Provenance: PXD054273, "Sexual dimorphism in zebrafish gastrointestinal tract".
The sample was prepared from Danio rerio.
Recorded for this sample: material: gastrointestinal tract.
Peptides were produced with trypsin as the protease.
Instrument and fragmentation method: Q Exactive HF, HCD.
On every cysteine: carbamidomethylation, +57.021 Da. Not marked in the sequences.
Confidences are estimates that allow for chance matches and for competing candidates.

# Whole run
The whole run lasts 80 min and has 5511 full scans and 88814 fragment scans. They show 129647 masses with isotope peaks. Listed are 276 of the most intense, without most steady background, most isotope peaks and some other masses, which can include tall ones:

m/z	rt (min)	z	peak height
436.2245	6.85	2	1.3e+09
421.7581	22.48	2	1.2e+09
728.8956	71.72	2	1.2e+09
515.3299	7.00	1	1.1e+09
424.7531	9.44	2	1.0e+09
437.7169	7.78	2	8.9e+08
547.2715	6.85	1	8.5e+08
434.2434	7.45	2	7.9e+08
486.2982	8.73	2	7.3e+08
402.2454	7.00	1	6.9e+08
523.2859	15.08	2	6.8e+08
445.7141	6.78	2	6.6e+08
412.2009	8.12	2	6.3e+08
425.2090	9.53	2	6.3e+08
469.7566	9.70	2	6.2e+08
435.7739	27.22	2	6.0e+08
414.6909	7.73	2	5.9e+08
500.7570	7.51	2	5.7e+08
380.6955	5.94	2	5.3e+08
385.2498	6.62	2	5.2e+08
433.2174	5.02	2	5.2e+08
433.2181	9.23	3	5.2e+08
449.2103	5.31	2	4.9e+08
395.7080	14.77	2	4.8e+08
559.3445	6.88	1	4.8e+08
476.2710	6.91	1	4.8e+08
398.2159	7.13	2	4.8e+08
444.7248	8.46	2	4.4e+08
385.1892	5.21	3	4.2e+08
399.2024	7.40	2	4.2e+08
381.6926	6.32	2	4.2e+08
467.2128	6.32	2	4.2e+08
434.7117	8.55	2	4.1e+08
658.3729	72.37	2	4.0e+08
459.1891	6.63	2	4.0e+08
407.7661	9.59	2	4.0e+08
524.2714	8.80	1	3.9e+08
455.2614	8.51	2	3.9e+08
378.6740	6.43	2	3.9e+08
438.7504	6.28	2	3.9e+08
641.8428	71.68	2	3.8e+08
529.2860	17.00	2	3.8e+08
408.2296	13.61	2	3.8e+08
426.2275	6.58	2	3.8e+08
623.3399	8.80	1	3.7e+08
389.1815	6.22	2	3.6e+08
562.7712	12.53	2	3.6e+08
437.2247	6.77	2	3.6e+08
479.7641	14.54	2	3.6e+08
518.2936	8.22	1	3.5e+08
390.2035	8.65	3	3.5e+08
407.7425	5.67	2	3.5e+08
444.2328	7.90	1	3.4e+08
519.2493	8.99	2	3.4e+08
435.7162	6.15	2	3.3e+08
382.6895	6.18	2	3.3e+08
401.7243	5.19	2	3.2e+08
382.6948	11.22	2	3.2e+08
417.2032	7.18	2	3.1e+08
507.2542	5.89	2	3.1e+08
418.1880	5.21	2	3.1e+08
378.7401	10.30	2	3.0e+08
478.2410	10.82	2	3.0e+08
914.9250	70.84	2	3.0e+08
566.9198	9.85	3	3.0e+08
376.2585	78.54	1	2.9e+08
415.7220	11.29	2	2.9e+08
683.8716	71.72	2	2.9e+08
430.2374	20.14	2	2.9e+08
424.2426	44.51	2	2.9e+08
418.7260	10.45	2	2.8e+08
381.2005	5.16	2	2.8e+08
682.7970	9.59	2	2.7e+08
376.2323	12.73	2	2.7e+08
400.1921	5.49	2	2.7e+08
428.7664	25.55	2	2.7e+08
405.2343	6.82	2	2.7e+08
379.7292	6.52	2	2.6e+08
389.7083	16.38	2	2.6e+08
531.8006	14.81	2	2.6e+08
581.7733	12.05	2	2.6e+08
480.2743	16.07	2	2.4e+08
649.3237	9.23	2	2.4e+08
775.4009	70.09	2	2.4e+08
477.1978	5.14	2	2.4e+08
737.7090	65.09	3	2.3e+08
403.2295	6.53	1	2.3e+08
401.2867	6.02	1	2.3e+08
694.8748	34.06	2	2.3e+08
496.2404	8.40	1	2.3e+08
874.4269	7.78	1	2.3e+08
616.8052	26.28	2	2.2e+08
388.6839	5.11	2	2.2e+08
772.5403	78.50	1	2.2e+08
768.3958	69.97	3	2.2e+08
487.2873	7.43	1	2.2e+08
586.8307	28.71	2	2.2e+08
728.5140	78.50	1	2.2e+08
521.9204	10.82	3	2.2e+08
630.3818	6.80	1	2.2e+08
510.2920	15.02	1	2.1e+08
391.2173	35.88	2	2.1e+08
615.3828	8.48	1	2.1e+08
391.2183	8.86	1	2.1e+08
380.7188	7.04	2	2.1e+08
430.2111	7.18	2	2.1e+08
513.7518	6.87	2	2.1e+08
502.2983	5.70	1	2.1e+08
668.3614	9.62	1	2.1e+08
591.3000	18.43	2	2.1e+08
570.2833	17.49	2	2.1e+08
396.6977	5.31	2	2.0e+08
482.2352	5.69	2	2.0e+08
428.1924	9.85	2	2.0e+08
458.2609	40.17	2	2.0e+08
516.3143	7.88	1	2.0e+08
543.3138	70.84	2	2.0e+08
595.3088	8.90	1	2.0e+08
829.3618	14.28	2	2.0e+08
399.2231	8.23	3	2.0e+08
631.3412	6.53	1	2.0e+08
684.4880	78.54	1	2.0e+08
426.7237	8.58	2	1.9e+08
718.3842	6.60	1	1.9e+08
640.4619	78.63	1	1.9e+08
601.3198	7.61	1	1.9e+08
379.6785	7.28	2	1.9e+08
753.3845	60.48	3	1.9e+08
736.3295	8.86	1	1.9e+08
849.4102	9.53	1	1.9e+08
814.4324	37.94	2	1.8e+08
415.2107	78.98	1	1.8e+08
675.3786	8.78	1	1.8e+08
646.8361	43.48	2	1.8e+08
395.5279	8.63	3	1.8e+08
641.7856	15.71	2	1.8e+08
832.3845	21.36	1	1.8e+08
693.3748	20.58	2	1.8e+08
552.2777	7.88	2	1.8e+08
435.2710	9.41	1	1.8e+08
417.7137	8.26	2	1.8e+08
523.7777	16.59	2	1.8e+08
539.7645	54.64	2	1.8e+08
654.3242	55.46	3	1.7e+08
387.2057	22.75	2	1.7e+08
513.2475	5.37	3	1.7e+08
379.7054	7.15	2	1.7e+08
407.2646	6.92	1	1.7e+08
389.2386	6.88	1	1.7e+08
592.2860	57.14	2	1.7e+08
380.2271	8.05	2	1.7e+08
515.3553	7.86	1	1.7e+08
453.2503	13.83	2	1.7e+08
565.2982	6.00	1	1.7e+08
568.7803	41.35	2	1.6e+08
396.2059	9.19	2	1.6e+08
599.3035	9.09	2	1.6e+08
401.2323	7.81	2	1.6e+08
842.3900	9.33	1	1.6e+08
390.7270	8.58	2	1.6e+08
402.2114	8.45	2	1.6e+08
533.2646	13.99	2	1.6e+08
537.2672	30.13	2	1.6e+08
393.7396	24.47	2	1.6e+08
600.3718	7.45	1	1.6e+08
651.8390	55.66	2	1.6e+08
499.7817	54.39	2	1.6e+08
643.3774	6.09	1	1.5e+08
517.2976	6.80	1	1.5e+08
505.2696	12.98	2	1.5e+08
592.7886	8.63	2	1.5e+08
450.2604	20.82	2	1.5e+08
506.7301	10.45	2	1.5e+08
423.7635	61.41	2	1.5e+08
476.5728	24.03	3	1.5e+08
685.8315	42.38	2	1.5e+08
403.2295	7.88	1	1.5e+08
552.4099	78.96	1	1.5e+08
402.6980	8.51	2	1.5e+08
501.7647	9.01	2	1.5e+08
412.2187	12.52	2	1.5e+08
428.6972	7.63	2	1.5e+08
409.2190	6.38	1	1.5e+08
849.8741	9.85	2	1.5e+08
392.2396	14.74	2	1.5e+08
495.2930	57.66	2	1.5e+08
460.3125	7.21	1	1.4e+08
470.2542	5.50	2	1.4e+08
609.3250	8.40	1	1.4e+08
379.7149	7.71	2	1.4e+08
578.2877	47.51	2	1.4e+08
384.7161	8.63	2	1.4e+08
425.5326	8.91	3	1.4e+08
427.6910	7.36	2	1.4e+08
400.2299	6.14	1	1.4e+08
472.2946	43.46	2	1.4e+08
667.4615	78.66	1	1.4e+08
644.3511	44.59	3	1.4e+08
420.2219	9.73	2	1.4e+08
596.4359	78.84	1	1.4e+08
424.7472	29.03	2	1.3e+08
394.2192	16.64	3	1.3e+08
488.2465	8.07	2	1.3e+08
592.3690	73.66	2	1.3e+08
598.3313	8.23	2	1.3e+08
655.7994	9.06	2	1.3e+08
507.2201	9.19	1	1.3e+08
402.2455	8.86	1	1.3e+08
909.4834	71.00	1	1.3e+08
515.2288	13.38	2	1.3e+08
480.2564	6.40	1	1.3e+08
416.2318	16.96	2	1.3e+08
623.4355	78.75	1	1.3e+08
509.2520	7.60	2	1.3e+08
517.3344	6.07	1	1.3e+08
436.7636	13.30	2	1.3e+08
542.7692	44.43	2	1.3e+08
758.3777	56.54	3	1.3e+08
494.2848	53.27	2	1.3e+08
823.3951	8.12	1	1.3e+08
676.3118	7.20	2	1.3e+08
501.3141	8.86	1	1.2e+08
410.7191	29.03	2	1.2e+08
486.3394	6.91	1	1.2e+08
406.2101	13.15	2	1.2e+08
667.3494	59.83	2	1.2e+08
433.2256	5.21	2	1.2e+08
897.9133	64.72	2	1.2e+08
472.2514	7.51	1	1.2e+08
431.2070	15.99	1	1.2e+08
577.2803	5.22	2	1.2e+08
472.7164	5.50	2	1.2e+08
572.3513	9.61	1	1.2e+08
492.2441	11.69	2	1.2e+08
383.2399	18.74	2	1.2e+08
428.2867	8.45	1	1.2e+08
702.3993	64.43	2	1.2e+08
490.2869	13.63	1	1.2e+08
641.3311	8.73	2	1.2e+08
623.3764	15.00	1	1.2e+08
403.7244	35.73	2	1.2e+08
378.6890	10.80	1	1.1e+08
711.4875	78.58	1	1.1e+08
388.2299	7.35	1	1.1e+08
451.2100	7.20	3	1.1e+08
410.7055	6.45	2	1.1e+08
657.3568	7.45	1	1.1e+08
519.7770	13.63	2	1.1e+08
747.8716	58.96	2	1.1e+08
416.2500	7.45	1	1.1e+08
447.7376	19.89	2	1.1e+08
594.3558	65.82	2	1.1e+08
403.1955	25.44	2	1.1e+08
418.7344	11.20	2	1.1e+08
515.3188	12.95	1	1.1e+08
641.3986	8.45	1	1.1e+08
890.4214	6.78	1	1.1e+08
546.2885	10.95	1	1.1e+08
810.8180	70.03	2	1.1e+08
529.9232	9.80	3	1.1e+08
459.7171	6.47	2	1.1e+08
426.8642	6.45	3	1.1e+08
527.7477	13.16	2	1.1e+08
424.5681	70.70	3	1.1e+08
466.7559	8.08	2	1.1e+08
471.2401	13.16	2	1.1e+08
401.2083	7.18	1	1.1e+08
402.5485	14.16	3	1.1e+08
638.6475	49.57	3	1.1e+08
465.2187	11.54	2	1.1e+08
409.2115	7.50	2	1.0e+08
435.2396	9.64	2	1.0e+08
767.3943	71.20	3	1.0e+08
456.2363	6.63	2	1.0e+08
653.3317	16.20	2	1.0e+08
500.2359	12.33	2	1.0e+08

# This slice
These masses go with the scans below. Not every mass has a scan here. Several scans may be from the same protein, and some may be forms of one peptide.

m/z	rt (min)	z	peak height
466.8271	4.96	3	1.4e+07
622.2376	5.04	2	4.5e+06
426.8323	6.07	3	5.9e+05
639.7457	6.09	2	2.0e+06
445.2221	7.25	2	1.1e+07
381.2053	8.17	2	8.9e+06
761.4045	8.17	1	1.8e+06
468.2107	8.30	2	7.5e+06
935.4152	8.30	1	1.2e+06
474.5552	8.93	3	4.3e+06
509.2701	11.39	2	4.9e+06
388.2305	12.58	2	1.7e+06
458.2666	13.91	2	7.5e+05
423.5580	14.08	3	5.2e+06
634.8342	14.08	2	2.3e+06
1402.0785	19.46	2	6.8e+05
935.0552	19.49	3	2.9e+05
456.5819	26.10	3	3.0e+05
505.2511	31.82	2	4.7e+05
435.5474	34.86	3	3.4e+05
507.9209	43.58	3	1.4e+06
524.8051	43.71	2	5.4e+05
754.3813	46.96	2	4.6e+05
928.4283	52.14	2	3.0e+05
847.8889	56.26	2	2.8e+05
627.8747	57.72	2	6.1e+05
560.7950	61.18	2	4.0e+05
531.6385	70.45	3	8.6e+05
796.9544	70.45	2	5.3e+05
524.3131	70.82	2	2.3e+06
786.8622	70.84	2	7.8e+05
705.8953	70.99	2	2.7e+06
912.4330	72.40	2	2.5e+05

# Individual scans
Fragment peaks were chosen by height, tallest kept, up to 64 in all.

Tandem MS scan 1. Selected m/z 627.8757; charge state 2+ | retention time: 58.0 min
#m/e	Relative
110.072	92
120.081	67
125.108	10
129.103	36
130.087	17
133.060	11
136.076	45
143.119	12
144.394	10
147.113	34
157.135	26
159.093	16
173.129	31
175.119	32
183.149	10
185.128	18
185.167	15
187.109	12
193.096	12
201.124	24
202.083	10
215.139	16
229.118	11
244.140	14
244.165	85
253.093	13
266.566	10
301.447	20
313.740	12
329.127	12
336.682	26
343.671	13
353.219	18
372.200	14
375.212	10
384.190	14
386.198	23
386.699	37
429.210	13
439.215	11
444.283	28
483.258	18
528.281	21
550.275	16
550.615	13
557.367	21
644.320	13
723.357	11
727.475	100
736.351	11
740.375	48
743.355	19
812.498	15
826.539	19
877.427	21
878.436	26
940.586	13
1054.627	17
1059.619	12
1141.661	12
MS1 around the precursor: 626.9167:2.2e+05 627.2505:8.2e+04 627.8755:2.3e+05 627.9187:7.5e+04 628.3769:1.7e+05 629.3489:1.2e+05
Candidate: LSNNVGLISLPK
How sure: 99%
Close rivals: none
Source protein: Duodenase-1 (si:dkey-21e2.10, A0A8M9Q7D5)
Fragment annotation: y1-H2O at 129.10; y1-NH3 at 130.09; y1 at 147.11; a2 at 173.13; b2 at 201.12; y2 at 244.17; b4 at 429.21; y4 at 444.28; b5 at 528.28; y5 at 557.37; y7 at 727.48; y8 at 826.54; y9 at 940.59; y10 at 1054.63; y11 at 1141.66

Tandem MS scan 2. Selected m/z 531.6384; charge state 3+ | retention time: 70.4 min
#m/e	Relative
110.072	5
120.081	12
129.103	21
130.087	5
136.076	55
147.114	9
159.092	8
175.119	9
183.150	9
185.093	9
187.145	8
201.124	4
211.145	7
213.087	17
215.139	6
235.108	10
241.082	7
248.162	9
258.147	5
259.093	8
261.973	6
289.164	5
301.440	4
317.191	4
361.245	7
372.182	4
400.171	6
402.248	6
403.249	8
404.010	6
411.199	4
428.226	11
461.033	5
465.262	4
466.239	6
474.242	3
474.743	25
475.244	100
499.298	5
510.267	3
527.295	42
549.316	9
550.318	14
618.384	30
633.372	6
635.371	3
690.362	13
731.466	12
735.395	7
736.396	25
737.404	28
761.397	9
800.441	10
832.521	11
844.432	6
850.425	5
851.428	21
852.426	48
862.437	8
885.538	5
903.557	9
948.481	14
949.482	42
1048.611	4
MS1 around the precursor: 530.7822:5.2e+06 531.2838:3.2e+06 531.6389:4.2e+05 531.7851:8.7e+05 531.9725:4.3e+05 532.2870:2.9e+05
Candidate: KGGGQVYATLSGLLTK
How sure: 99%
Close rivals: none
Source protein: Proteasome subunit beta (psmb9a, Q9PUS3)
Fragment annotation: y1-H2O at 129.10; y1-NH3 at 130.09; imm Y at 136.08; y1 at 147.11; y2 at 248.16; internal LSG at 258.15; y3 at 361.25; b5-NH3 at 411.20; b5 at 428.23; a6 at 499.30; b6-NH3 at 510.27; b6 at 527.30; y6 at 618.38; b7 at 690.36; y7 at 731.47; b8 at 761.40; y8 at 832.52; b9-H2O at 844.43; b9 at 862.44; y9-H2O at 885.54; y9 at 903.56; y10-H2O at 1048.61

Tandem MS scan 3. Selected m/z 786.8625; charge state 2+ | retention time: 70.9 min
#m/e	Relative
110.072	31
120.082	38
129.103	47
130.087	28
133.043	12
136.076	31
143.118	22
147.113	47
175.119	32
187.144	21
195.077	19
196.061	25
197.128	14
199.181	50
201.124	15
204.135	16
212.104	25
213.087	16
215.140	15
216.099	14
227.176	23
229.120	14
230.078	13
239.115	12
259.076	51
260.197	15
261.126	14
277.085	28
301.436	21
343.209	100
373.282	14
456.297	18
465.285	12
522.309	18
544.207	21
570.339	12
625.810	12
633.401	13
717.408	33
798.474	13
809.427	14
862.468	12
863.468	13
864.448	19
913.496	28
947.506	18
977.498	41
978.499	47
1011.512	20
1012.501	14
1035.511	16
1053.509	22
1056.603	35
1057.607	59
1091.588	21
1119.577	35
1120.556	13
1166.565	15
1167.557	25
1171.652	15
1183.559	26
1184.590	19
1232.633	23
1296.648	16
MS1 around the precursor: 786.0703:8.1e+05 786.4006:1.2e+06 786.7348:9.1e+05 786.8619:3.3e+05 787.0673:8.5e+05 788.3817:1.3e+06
Candidate: EM[Oxidation]LGDFM[Oxidation]FNIPAR
How sure: 99%
Close rivals: none
Source protein: Uncharacterized protein ces2b (ces2b, A0A8M9PZ17)
Fragment annotation: imm F at 120.08; y1 at 175.12; b2-CH4SO at 213.09; b2-H2O at 259.08; b2 at 277.09; y3 at 343.21; y4 at 456.30; b5-H2O at 544.21; y5 at 570.34; y6 at 717.41; y7 at 864.45; y8 at 1011.51; y10 at 1183.56; y11 at 1296.65

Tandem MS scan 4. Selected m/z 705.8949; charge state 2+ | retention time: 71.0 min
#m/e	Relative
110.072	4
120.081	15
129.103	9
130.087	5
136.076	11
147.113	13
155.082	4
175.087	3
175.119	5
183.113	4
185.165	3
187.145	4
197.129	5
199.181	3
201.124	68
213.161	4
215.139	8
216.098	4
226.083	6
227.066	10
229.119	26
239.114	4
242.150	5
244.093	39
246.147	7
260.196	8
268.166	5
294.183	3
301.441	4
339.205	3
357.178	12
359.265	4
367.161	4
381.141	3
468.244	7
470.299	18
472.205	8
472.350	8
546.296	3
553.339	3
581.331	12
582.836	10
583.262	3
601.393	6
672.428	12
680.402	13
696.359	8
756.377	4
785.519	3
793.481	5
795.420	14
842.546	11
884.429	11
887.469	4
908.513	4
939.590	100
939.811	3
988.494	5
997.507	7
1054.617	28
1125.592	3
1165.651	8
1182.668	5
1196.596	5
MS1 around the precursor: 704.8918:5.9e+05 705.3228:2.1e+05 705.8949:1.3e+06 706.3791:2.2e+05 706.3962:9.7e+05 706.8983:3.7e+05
Candidate: DLQDPGLAEIVLK
How sure: 99%
Close rivals: none
Source protein: Uncharacterized protein ces2b (ces2b, A0A8M9PZ17)
Fragment annotation: y1-H2O at 129.10; y1-NH3 at 130.09; y1 at 147.11; internal PG at 155.08; internal IV-CO at 185.17; a2 at 201.12; internal IV at 213.16; internal QD-CO at 216.10; b2 at 229.12; internal LQ at 242.15; internal QD at 244.09; y2 at 260.20; internal PGL at 268.17; internal PGLA at 339.21; b3 at 357.18; y3 at 359.27; internal PGLAE at 468.24; y9++ at 470.30; b4 at 472.21; y4 at 472.35; internal PGLAEI at 581.33; y11-H2O++ at 582.84; y5 at 601.39; y6 at 672.43; y7 at 785.52; y9 at 939.59; y10 at 1054.62; y11-NH3 at 1165.65; y11 at 1182.67

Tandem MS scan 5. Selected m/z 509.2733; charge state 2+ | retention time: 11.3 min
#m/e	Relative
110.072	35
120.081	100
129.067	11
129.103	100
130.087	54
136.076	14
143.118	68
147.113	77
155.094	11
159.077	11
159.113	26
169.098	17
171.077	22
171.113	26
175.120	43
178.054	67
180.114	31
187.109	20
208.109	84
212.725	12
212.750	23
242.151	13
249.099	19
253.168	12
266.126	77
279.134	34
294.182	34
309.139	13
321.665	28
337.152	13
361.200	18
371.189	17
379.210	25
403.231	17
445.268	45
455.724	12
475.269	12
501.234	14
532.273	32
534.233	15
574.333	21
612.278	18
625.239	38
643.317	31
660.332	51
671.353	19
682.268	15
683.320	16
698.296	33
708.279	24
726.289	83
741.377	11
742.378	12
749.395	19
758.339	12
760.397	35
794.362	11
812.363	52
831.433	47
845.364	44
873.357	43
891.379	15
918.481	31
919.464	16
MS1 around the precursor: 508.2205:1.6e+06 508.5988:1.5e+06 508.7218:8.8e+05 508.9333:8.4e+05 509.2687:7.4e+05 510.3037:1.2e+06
Candidate: VSAGESVVNR
How sure: 90%
Close rivals: none
Source protein: Proteasome subunit beta (psmb9a, Q9PUS3)
Fragment annotation: a2 at 159.11; b2-H2O at 169.10; y1 at 175.12; b2 at 187.11; y5 at 574.33; y7 at 760.40; y8 at 831.43

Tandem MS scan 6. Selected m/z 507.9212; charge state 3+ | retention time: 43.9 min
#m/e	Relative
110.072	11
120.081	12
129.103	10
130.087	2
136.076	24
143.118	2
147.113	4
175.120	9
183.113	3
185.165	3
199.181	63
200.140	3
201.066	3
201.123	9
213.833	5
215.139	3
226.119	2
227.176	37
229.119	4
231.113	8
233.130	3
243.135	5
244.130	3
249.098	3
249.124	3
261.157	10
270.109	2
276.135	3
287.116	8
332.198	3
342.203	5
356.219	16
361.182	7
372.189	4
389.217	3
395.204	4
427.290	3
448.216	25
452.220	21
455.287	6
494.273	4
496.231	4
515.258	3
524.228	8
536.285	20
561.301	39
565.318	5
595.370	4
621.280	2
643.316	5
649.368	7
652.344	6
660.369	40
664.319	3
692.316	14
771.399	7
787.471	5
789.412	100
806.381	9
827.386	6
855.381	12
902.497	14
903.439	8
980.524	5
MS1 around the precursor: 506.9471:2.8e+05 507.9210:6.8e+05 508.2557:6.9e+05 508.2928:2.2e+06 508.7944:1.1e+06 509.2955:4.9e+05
Candidate: EFQHPAYIFQNK
How sure: 99%
Close rivals: none
Source protein: Uncharacterized protein ces2b (ces2b, A0A8M9PZ17)
Fragment annotation: imm H at 110.07; imm F at 120.08; y1-H2O at 129.10; y1-NH3 at 130.09; imm Y at 136.08; y1 at 147.11; y2-NH3 at 244.13; a2 at 249.12; y2 at 261.16; y3-NH3 at 372.19; y3 at 389.22; b4-H2O at 524.23; y4 at 536.29; b5-H2O at 621.28; y5 at 649.37; b6-H2O at 692.32; b7-H2O at 855.38; y8 at 980.52

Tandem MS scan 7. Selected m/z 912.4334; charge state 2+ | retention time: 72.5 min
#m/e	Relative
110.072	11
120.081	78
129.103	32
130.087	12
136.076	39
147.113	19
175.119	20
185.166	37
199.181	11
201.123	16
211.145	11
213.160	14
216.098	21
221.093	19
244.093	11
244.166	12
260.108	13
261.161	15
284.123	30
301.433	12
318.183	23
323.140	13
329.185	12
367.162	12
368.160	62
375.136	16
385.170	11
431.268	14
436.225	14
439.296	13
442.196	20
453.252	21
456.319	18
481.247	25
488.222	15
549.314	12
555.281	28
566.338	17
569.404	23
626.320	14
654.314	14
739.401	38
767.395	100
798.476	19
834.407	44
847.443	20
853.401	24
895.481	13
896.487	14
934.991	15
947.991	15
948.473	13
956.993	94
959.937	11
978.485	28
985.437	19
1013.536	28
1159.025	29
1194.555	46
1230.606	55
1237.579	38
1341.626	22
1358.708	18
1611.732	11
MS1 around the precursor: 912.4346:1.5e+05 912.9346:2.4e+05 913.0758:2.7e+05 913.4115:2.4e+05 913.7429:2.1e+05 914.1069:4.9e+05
Candidate: IVDCVMQMTEEDILK
How sure: 90%
Close rivals: none
Source protein: Uncharacterized protein ces2b (ces2b, A0A8M9PZ17)
Fragment annotation: y1-H2O at 129.10; y1-NH3 at 130.09; y1 at 147.11; a2 at 185.17; b2 at 213.16; b4 at 488.22; y7 at 847.44; y8 at 978.49; y10 at 1237.58

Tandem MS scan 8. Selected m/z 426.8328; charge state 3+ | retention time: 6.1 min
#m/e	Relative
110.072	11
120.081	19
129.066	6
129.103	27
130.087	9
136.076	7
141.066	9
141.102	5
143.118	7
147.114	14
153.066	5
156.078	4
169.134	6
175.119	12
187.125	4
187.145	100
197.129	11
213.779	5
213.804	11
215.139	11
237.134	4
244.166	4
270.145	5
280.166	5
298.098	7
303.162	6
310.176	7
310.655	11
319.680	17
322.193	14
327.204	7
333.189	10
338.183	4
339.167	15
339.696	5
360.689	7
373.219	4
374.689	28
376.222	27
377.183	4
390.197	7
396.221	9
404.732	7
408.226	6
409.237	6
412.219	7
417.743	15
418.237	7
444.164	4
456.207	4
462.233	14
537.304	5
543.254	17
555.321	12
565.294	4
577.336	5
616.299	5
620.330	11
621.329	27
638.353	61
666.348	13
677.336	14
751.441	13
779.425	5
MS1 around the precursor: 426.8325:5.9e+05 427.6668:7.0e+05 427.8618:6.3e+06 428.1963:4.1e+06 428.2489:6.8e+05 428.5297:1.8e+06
Candidate: HCECTEEGTR
How sure: 90%
Close rivals: none
Source protein: Cullin-associated NEDD8-dissociated protein 1 (cand1, Q802V5)
Fragment annotation: imm H at 110.07; y1 at 175.12; b2 at 298.10; y3 at 333.19; y4 at 462.23

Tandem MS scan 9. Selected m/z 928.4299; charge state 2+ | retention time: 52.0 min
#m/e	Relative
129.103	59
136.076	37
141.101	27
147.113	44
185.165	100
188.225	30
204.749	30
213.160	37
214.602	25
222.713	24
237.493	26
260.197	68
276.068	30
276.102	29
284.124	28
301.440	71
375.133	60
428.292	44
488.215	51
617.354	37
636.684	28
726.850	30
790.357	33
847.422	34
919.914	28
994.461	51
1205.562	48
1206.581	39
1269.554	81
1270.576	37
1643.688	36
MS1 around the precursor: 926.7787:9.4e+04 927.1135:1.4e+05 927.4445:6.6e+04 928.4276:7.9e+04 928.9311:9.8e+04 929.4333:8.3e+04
Compared with scan 7, the neutral mass is about 31.99 Da heavier. Recurring here: scan 7's b2, b4 and y1. Moved by the same mass: scan 7's y10 to 1269.55.
Candidate: IVDCVM[Oxidation]QM[Oxidation]TEEDILK
How sure: 99%
Close rivals: none
Source protein: Uncharacterized protein ces2b (ces2b, A0A8M9PZ17)
Fragment annotation: y1-H2O at 129.10; y1 at 147.11; a2 at 185.17; b2 at 213.16; y2 at 260.20; internal M[Oxidation]Q at 276.10; internal VDC at 375.13; b4 at 488.22; y5 at 617.35; parent-NH3++ at 919.91; y8 at 994.46; y10-CH4SO at 1205.56; y10 at 1269.55; y13 at 1643.69

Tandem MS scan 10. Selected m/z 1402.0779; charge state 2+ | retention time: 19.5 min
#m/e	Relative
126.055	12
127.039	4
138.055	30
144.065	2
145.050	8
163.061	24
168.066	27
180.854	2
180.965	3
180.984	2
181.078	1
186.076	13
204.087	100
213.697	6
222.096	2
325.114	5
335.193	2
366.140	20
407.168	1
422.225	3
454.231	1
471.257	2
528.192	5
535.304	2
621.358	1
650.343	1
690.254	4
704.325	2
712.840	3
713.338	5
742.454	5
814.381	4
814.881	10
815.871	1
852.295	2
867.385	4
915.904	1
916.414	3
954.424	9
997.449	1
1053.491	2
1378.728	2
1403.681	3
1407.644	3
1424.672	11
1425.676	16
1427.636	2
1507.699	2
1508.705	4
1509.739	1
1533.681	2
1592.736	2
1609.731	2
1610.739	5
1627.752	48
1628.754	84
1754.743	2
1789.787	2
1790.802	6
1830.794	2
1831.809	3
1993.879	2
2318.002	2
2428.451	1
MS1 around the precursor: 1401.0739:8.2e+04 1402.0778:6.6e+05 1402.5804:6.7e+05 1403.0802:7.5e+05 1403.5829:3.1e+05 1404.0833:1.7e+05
Candidate: SLGN[Glycan:HexNAc2Hex6]VSGCDISSTK
How sure: 90%
Close rivals: none
Source protein: Uncharacterized protein ces2b (ces2b, A0A8M9PZ17)
Fragment annotation: oxonium HexNAc fragment at 138.06; oxonium HexNAc fragment at 144.07; oxonium HexNAc-2H2O at 168.07; oxonium HexNAc-H2O at 186.08; oxonium HexNAc at 204.09; y3 at 335.19; oxonium HexHexNAc at 366.14; y4 at 422.23; b5-NH3 at 454.23; b5 at 471.26; oxonium Hex2HexNAc at 528.19; y5 at 535.30; y6 at 650.34; Y0++ at 712.84; Y0++ iso1 at 713.34; Y1++ at 814.38; y8 at 867.39; y9 at 954.42; y10 at 1053.49; Y0 at 1424.67; Y0 iso1 at 1425.68; Y1 at 1627.75; Y1 iso1 at 1628.75

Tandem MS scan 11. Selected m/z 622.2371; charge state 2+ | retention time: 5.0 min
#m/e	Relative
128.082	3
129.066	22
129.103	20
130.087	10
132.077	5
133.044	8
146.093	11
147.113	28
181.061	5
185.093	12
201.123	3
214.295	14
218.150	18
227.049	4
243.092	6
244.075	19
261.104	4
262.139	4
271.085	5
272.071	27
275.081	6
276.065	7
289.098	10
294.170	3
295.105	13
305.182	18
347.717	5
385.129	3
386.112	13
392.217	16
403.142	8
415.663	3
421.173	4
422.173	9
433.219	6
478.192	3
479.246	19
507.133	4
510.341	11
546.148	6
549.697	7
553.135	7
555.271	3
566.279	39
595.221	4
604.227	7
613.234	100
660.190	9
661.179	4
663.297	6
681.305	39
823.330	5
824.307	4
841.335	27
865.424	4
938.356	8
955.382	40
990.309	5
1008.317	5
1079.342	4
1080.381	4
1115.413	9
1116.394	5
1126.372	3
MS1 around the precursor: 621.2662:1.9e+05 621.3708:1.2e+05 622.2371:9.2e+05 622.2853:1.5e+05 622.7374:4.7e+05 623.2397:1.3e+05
Candidate: QCNCDSSSSAK
How sure: 99%
Close rivals: none
Source protein: Uncharacterized protein ces2b (ces2b, A0A8M9PZ17)
Fragment annotation: y1-H2O at 129.10; y1-NH3 at 130.09; imm C(cam) at 133.04; y1 at 147.11; y2-NH3 at 201.12; y2 at 218.15; a2 at 261.10; b2-H2O at 271.09; b2-NH3 at 272.07; internal CN at 275.08; internal CD at 276.07; b2 at 289.10; y3 at 305.18; b3-H2O at 385.13; b3-NH3 at 386.11; y4 at 392.22; b3 at 403.14; y8++ at 421.17; y9++ at 478.19; y5 at 479.25; b4-NH3 at 546.15; y10-NH3++ at 549.70; y6 at 566.28; parent-H2O++ at 613.23; b5-H2O at 660.19; b5-NH3 at 661.18; y7-H2O at 663.30; y7 at 681.31; y8-H2O at 823.33; y8-NH3 at 824.31; y8 at 841.34; y9-NH3 at 938.36; y9 at 955.38; b9-H2O at 1008.32; b10-H2O at 1079.34; y10 at 1115.41

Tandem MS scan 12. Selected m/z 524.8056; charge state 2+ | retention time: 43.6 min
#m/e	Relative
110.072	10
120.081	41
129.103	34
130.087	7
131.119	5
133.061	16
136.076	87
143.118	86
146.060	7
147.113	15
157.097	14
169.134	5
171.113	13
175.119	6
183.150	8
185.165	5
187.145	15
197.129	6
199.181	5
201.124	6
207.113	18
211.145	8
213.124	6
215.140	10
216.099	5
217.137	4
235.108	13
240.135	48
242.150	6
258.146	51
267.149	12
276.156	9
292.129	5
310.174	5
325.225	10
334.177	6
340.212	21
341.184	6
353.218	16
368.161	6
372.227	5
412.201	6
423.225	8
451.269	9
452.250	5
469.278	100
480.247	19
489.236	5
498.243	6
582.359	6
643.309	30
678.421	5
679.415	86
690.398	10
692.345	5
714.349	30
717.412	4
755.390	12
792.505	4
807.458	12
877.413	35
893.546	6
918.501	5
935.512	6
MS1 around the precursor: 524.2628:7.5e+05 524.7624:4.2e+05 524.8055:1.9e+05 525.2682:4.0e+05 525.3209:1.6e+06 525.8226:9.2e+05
Candidate: IQELLAAYK
How sure: 90%
Close rivals: none
Source protein: mRNA (2'-O-methyladenosine-N(6)-)-methyltransferase (pcif1, A0A0R4IKJ1)
Fragment annotation: y1-H2O at 129.10; y1-NH3 at 130.09; imm Y at 136.08; y1 at 147.11; b2 at 242.15; y2 at 310.17; y4 at 452.25; y6 at 678.42; y7 at 807.46; y8-NH3 at 918.50; y8 at 935.51
Likely also present: GVTLPLPPAGK/2 at m/z 525.32, with b2 at 157.10; b3 at 258.15; y4 at 372.23; y5 at 469.28; y6 at 582.36; y7 at 679.42; y9 at 893.55

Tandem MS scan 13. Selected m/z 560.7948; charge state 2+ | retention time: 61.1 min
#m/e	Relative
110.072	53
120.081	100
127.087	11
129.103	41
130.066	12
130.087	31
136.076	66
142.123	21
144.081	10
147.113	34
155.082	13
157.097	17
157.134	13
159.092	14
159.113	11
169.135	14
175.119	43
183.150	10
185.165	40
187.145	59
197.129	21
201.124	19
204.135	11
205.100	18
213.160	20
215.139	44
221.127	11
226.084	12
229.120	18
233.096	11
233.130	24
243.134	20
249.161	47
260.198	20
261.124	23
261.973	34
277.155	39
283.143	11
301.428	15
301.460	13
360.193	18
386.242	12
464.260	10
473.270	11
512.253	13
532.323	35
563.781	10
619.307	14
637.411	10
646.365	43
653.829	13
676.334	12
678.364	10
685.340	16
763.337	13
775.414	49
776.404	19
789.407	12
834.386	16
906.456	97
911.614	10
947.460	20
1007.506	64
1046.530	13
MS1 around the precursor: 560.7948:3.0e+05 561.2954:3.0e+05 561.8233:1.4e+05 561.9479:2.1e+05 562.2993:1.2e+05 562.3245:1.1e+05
Candidate: ITMENPLFR
How sure: 99%
Close rivals: none
Source protein: Uncharacterized protein ces2b (ces2b, A0A8M9PZ17)
Fragment annotation: imm F at 120.08; y1 at 175.12; a2 at 187.15; b2-H2O at 197.13; b2 at 215.14; y4 at 532.32; y5 at 646.37; y6 at 775.41; y7 at 906.46; y8 at 1007.51

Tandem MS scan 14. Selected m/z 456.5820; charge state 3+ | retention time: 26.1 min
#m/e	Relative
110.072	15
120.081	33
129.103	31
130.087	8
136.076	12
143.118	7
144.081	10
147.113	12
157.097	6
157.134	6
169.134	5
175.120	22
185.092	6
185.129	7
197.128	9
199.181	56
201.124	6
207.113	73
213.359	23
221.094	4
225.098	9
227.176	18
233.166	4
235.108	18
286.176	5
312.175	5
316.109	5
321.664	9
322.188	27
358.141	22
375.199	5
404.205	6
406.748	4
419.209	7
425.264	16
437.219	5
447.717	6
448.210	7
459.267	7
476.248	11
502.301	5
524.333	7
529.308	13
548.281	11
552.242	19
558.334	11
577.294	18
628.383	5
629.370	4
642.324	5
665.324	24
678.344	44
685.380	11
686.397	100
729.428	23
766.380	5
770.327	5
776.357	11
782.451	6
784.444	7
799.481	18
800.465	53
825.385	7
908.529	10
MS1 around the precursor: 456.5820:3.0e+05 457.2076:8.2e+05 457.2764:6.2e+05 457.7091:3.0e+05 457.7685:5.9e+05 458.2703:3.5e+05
Candidate: no confident match

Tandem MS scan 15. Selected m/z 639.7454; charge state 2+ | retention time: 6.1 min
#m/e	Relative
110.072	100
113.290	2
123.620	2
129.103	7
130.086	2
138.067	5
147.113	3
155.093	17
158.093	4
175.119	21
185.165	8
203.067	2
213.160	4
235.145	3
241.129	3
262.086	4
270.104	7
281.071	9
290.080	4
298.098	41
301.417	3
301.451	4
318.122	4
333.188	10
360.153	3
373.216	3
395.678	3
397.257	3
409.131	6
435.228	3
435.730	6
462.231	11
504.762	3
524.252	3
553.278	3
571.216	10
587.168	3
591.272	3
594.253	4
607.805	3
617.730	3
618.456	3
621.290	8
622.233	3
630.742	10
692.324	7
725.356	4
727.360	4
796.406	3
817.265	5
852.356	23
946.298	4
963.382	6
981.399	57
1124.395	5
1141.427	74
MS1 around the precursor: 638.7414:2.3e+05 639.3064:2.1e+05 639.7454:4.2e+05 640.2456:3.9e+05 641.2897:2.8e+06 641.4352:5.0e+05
Same neutral mass as scan 8, at another charge and at about the same time. The peaks in common include scan 8's b2, y1, y3 and y4.
Candidate: HCECTEEGTR
How sure: 99%
Close rivals: none
Source protein: Cullin-associated NEDD8-dissociated protein 1 (cand1, Q802V5)
Fragment annotation: imm H at 110.07; y1-NH3 at 158.09; y1 at 175.12; internal CT at 262.09; a2 at 270.10; internal CE at 290.08; b2 at 298.10; y3 at 333.19; b6++ at 409.13; y4 at 462.23; y9++ at 571.22; b4 at 587.17; y5 at 591.27; parent-H2O++ at 630.74; y6 at 692.32; b6 at 817.27; y7 at 852.36; b7 at 946.30; y8-H2O at 963.38; y8 at 981.40; y9-NH3 at 1124.40; y9 at 1141.43

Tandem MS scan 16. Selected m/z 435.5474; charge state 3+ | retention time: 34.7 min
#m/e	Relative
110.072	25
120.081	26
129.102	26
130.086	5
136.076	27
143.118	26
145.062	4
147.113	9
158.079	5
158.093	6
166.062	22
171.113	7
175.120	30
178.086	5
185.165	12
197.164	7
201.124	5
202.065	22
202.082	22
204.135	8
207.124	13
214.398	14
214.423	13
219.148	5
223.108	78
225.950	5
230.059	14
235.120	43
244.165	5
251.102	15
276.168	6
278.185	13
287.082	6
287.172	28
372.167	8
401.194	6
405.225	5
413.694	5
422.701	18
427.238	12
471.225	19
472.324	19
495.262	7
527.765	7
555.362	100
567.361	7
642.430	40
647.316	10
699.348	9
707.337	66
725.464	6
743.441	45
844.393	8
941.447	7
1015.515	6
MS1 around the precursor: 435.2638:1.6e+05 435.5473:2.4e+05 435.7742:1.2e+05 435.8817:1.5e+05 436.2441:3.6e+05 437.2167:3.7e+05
Candidate: SYIPHPDFNSK
How sure: 99%
Close rivals: none
Source protein: Duodenase-1 (si:dkey-21e2.10, A0A8M9Q7D5)
Fragment annotation: imm H at 110.07; imm F at 120.08; y1-H2O at 129.10; y1-NH3 at 130.09; imm Y at 136.08; y1 at 147.11; a2 at 223.11; b2 at 251.10; y7-H2O++ at 413.69; y7++ at 422.70; y8++ at 471.23; y4 at 495.26; y9++ at 527.77; y6 at 707.34; y7 at 844.39; y8 at 941.45

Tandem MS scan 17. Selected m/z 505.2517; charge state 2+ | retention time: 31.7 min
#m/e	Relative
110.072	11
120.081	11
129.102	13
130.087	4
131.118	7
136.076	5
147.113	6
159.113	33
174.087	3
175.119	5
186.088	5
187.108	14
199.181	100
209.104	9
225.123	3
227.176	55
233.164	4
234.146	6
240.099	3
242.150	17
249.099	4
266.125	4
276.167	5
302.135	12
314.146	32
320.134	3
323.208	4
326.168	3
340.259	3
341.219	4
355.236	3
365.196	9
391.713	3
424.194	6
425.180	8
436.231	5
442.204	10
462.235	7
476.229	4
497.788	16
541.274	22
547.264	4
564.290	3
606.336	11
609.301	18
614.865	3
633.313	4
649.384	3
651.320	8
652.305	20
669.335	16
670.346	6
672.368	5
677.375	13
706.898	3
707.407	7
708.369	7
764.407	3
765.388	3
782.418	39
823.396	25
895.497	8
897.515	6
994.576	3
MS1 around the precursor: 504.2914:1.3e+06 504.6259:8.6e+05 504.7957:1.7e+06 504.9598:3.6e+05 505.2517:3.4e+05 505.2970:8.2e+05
Candidate: SVDVFGETR
How sure: 99%
Close rivals: none
Source protein: Homogentisate 1,2-dioxygenase (hgd, Q6P2V4)
Fragment annotation: imm F at 120.08; a2 at 159.11; y1 at 175.12; b2 at 187.11; y2 at 276.17; b3 at 302.14; y4 at 462.24; y5 at 609.30; y6 at 708.37; y7 at 823.40

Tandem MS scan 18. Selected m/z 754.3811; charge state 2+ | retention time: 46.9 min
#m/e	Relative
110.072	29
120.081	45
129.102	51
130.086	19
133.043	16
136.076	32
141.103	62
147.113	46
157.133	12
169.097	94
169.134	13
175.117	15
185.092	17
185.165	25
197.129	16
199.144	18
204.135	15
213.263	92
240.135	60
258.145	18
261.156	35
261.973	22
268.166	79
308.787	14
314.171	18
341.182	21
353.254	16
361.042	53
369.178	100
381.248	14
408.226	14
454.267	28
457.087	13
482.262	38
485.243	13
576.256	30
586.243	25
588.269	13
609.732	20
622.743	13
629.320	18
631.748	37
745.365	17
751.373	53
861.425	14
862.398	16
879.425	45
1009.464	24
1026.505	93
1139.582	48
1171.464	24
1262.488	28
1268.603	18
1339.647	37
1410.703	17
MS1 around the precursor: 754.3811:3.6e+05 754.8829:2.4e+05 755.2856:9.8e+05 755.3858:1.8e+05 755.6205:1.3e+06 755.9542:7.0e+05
Candidate: PAAELFQSQQFNK
How sure: 99%
Close rivals: none
Source protein: Uncharacterized protein ces2b (ces2b, A0A8M9PZ17)
Fragment annotation: imm F at 120.08; y1-H2O at 129.10; y1-NH3 at 130.09; a2 at 141.10; y1 at 147.11; b2 at 169.10; b3 at 240.14; y2 at 261.16; internal AEL at 314.17; a4 at 341.18; b4 at 369.18; y3 at 408.23; a5 at 454.27; b5 at 482.26; y6 at 751.37; y7-H2O at 861.43; y7-NH3 at 862.40; y7 at 879.43; y8 at 1026.51; y9 at 1139.58; y12 at 1410.70

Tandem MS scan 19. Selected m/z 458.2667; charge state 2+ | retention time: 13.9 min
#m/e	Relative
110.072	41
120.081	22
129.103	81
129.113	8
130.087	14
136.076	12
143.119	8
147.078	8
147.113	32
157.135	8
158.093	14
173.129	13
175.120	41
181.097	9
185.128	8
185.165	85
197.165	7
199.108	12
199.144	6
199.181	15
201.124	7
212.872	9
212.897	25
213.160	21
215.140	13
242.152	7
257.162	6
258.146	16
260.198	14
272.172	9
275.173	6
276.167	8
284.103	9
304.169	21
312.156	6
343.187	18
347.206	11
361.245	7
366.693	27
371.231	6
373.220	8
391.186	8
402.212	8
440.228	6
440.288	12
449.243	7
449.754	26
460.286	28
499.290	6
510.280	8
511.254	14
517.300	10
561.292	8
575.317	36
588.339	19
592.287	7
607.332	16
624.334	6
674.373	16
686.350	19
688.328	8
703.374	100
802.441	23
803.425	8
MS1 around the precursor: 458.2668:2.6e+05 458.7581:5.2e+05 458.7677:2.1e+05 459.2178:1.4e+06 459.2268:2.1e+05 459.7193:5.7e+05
Candidate: IVQDLATR
How sure: 99%
Close rivals: none
Source protein: Laminin subunit beta-2 isoform X1 (lamb2, A0A8M2B8V2)
Fragment annotation: imm R at 129.11; y1-NH3 at 158.09; y1 at 175.12; a2 at 185.17; b2 at 213.16; y2 at 276.17; y6-H2O++ at 343.19; y3 at 347.21; parent-NH3++ at 449.75; y4 at 460.29; y5 at 575.32; y6-NH3 at 686.35; y6 at 703.37; y7 at 802.44

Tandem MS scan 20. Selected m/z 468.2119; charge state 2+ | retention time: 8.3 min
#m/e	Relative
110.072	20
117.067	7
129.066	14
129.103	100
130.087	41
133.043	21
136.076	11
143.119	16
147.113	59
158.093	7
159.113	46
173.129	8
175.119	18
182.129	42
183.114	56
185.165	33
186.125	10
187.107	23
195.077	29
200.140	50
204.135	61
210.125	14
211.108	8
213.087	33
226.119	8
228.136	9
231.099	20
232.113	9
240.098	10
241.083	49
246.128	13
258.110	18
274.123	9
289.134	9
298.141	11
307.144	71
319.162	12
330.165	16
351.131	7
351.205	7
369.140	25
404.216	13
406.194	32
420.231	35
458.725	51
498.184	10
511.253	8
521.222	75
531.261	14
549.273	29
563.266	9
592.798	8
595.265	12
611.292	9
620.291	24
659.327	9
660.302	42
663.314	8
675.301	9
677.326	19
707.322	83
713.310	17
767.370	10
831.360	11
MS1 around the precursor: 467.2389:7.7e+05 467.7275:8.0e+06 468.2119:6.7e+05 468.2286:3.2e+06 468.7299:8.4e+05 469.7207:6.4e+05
Candidate: EEQELCK
How sure: 99%
Close rivals: none
Source protein: Uncharacterized protein ces2b (ces2b, A0A8M9PZ17)
Fragment annotation: y1-H2O at 129.10; y1-NH3 at 130.09; imm C(cam) at 133.04; y1 at 147.11; a2 at 231.10; b2-H2O at 241.08; y2-H2O at 289.13; y2 at 307.14; y5-H2O++ at 330.17; b3-H2O at 369.14; y3 at 420.23; b4-H2O at 498.18; y4-H2O at 531.26; y4 at 549.27; y5-H2O at 659.33; y5-NH3 at 660.30; y5 at 677.33
Likely also present: QVSVDSDGK/2 at m/z 467.73, with y2 at 204.14; b2 at 228.14; y3 at 319.16; y4 at 406.19; y5 at 521.22; y6 at 620.29; y7 at 707.32

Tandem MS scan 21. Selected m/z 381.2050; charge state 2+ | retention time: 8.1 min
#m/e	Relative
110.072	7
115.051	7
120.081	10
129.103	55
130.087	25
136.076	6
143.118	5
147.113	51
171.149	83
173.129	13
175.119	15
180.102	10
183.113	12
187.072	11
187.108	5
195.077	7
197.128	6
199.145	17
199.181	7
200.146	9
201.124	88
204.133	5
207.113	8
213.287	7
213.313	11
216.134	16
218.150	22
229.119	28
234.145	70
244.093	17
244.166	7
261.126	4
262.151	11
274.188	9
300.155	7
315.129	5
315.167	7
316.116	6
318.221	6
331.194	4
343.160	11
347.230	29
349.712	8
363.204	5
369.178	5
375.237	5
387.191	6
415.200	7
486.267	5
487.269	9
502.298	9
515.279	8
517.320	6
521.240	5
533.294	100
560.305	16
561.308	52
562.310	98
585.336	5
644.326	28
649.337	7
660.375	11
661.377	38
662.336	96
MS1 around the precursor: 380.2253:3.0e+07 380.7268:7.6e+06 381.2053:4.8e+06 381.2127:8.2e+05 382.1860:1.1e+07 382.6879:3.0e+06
Candidate: VEGELSK
How sure: 90%
Close rivals: none
Source protein: Uncharacterized protein ces2b (ces2b, A0A8M9PZ17)
Fragment annotation: y1-H2O at 129.10; y1-NH3 at 130.09; y1 at 147.11; internal EG at 187.07; a2 at 201.12; y2-H2O at 216.13; b2 at 229.12; y2 at 234.15; internal GEL at 300.16; internal EGE at 316.12; y3 at 347.23; internal GELS at 387.19; y5-H2O at 515.28; y5 at 533.29; y6-H2O at 644.33; y6 at 662.34

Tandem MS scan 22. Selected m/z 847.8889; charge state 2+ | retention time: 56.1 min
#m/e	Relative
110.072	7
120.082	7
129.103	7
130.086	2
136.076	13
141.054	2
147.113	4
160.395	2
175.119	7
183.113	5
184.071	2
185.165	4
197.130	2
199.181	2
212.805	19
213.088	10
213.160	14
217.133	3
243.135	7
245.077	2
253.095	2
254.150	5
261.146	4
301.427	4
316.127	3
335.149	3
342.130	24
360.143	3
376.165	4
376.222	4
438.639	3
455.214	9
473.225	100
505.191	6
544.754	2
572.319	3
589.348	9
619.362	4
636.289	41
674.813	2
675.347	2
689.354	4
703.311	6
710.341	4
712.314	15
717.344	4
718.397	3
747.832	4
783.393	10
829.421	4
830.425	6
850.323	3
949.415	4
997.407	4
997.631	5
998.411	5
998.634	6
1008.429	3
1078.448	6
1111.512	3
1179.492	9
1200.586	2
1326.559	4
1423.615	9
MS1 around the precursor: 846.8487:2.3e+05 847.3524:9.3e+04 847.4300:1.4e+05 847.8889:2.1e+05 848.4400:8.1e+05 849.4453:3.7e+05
Candidate: ISAPFTEEENELCR
How sure: 99%
Close rivals: none
Source protein: Uncharacterized protein ces2b (ces2b, A0A8M9PZ17)
Fragment annotation: imm F at 120.08; y1 at 175.12; b2-H2O at 183.11; b3-H2O at 254.15; y2 at 335.15; y11-H2O++ at 703.31; y11++ at 712.31; y12++ at 747.83; y7 at 949.42; y8 at 1078.45; y9 at 1179.49; y10 at 1326.56; y11 at 1423.62

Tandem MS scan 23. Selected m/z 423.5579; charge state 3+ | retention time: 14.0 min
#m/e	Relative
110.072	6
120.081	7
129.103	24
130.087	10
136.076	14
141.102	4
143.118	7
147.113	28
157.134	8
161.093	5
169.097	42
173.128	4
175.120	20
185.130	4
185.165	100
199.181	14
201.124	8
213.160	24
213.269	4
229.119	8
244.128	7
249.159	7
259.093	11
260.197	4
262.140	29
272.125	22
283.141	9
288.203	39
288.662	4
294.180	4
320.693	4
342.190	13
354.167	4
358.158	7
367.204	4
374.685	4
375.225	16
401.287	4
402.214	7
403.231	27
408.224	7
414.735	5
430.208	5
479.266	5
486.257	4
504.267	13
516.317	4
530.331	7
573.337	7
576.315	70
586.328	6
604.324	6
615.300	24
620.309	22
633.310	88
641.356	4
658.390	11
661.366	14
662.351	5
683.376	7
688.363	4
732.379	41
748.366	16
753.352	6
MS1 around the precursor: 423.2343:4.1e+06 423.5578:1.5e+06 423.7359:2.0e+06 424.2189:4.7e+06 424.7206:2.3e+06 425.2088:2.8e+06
Candidate: KHTVDDGLDIR
How sure: 90%
Close rivals: none
Source protein: Cullin-associated NEDD8-dissociated protein 1 (cand1, Q802V5)
Fragment annotation: imm H at 110.07; y1 at 175.12; y2 at 288.20; y3 at 403.23; y4 at 516.32; y5 at 573.34; y6 at 688.36; b7 at 753.35

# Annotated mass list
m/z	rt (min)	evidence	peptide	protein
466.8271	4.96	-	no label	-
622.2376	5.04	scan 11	QCNCDSSSSAK	ces2b
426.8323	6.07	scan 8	HCECTEEGTR	cand1
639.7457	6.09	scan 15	HCECTEEGTR	cand1
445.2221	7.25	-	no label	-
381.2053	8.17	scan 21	VEGELSK	ces2b
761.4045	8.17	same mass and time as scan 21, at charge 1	VEGELSK	ces2b
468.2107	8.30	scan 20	EEQELCK	ces2b
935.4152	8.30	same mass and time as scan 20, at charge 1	EEQELCK	ces2b
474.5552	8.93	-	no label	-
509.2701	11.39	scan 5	VSAGESVVNR	psmb9a
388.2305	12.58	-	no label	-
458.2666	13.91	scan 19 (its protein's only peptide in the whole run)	IVQDLATR	lamb2 (rests on one peptide)
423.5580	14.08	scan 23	KHTVDDGLDIR	cand1
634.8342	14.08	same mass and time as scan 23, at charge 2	KHTVDDGLDIR	cand1
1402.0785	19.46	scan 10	SLGN[Glycan:HexNAc2Hex6]VSGCDISSTK	ces2b
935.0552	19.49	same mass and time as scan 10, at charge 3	SLGN[Glycan:HexNAc2Hex6]VSGCDISSTK	ces2b
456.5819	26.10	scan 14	no label	-
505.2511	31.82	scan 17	SVDVFGETR	hgd
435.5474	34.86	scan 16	SYIPHPDFNSK	si:dkey-21e2.10
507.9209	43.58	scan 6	EFQHPAYIFQNK	ces2b
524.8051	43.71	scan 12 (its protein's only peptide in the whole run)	IQELLAAYK	pcif1 (rests on one peptide)
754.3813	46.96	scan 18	PAAELFQSQQFNK	ces2b
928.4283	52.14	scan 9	IVDCVM[Oxidation]QM[Oxidation]TEEDILK	ces2b
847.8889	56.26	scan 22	ISAPFTEEENELCR	ces2b
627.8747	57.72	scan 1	LSNNVGLISLPK	si:dkey-21e2.10
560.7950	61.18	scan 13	ITMENPLFR	ces2b
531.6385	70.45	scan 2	KGGGQVYATLSGLLTK	psmb9a
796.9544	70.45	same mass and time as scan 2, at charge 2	KGGGQVYATLSGLLTK	psmb9a
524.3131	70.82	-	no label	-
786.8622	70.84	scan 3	EM[Oxidation]LGDFM[Oxidation]FNIPAR	ces2b
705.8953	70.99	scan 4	DLQDPGLAEIVLK	ces2b
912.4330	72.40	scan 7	IVDCVMQMTEEDILK	ces2b

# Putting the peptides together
- Scans 1 and 16: 2 peptides of Duodenase-1 (si:dkey-21e2.10, A0A8M9Q7D5). These scans cover residues 94-104 and 121-132 of its 249 residues.
- Scans 2 and 5: 2 peptides of Proteasome subunit beta (psmb9a, Q9PUS3). These scans cover residues 39-48 and 125-140 of its 218 residues.
- Scans 3, 4, 6, 7, 9, 10, 11, 13, 18, 20, 21 and 22: 11 peptides of Uncharacterized protein ces2b (ces2b, A0A8M9PZ17). These scans cover residues 299-307, 320-332, 406-418, 795-808, 810-824, 902-914, 961-972, 1000-1013, 1326-1336 and 1527-1540 of its 1611 residues.
- Scans 8, 15 and 23: 2 peptides of Cullin-associated NEDD8-dissociated protein 1 (cand1, Q802V5). These scans cover residues 939-948 and 1072-1082 of its 1230 residues.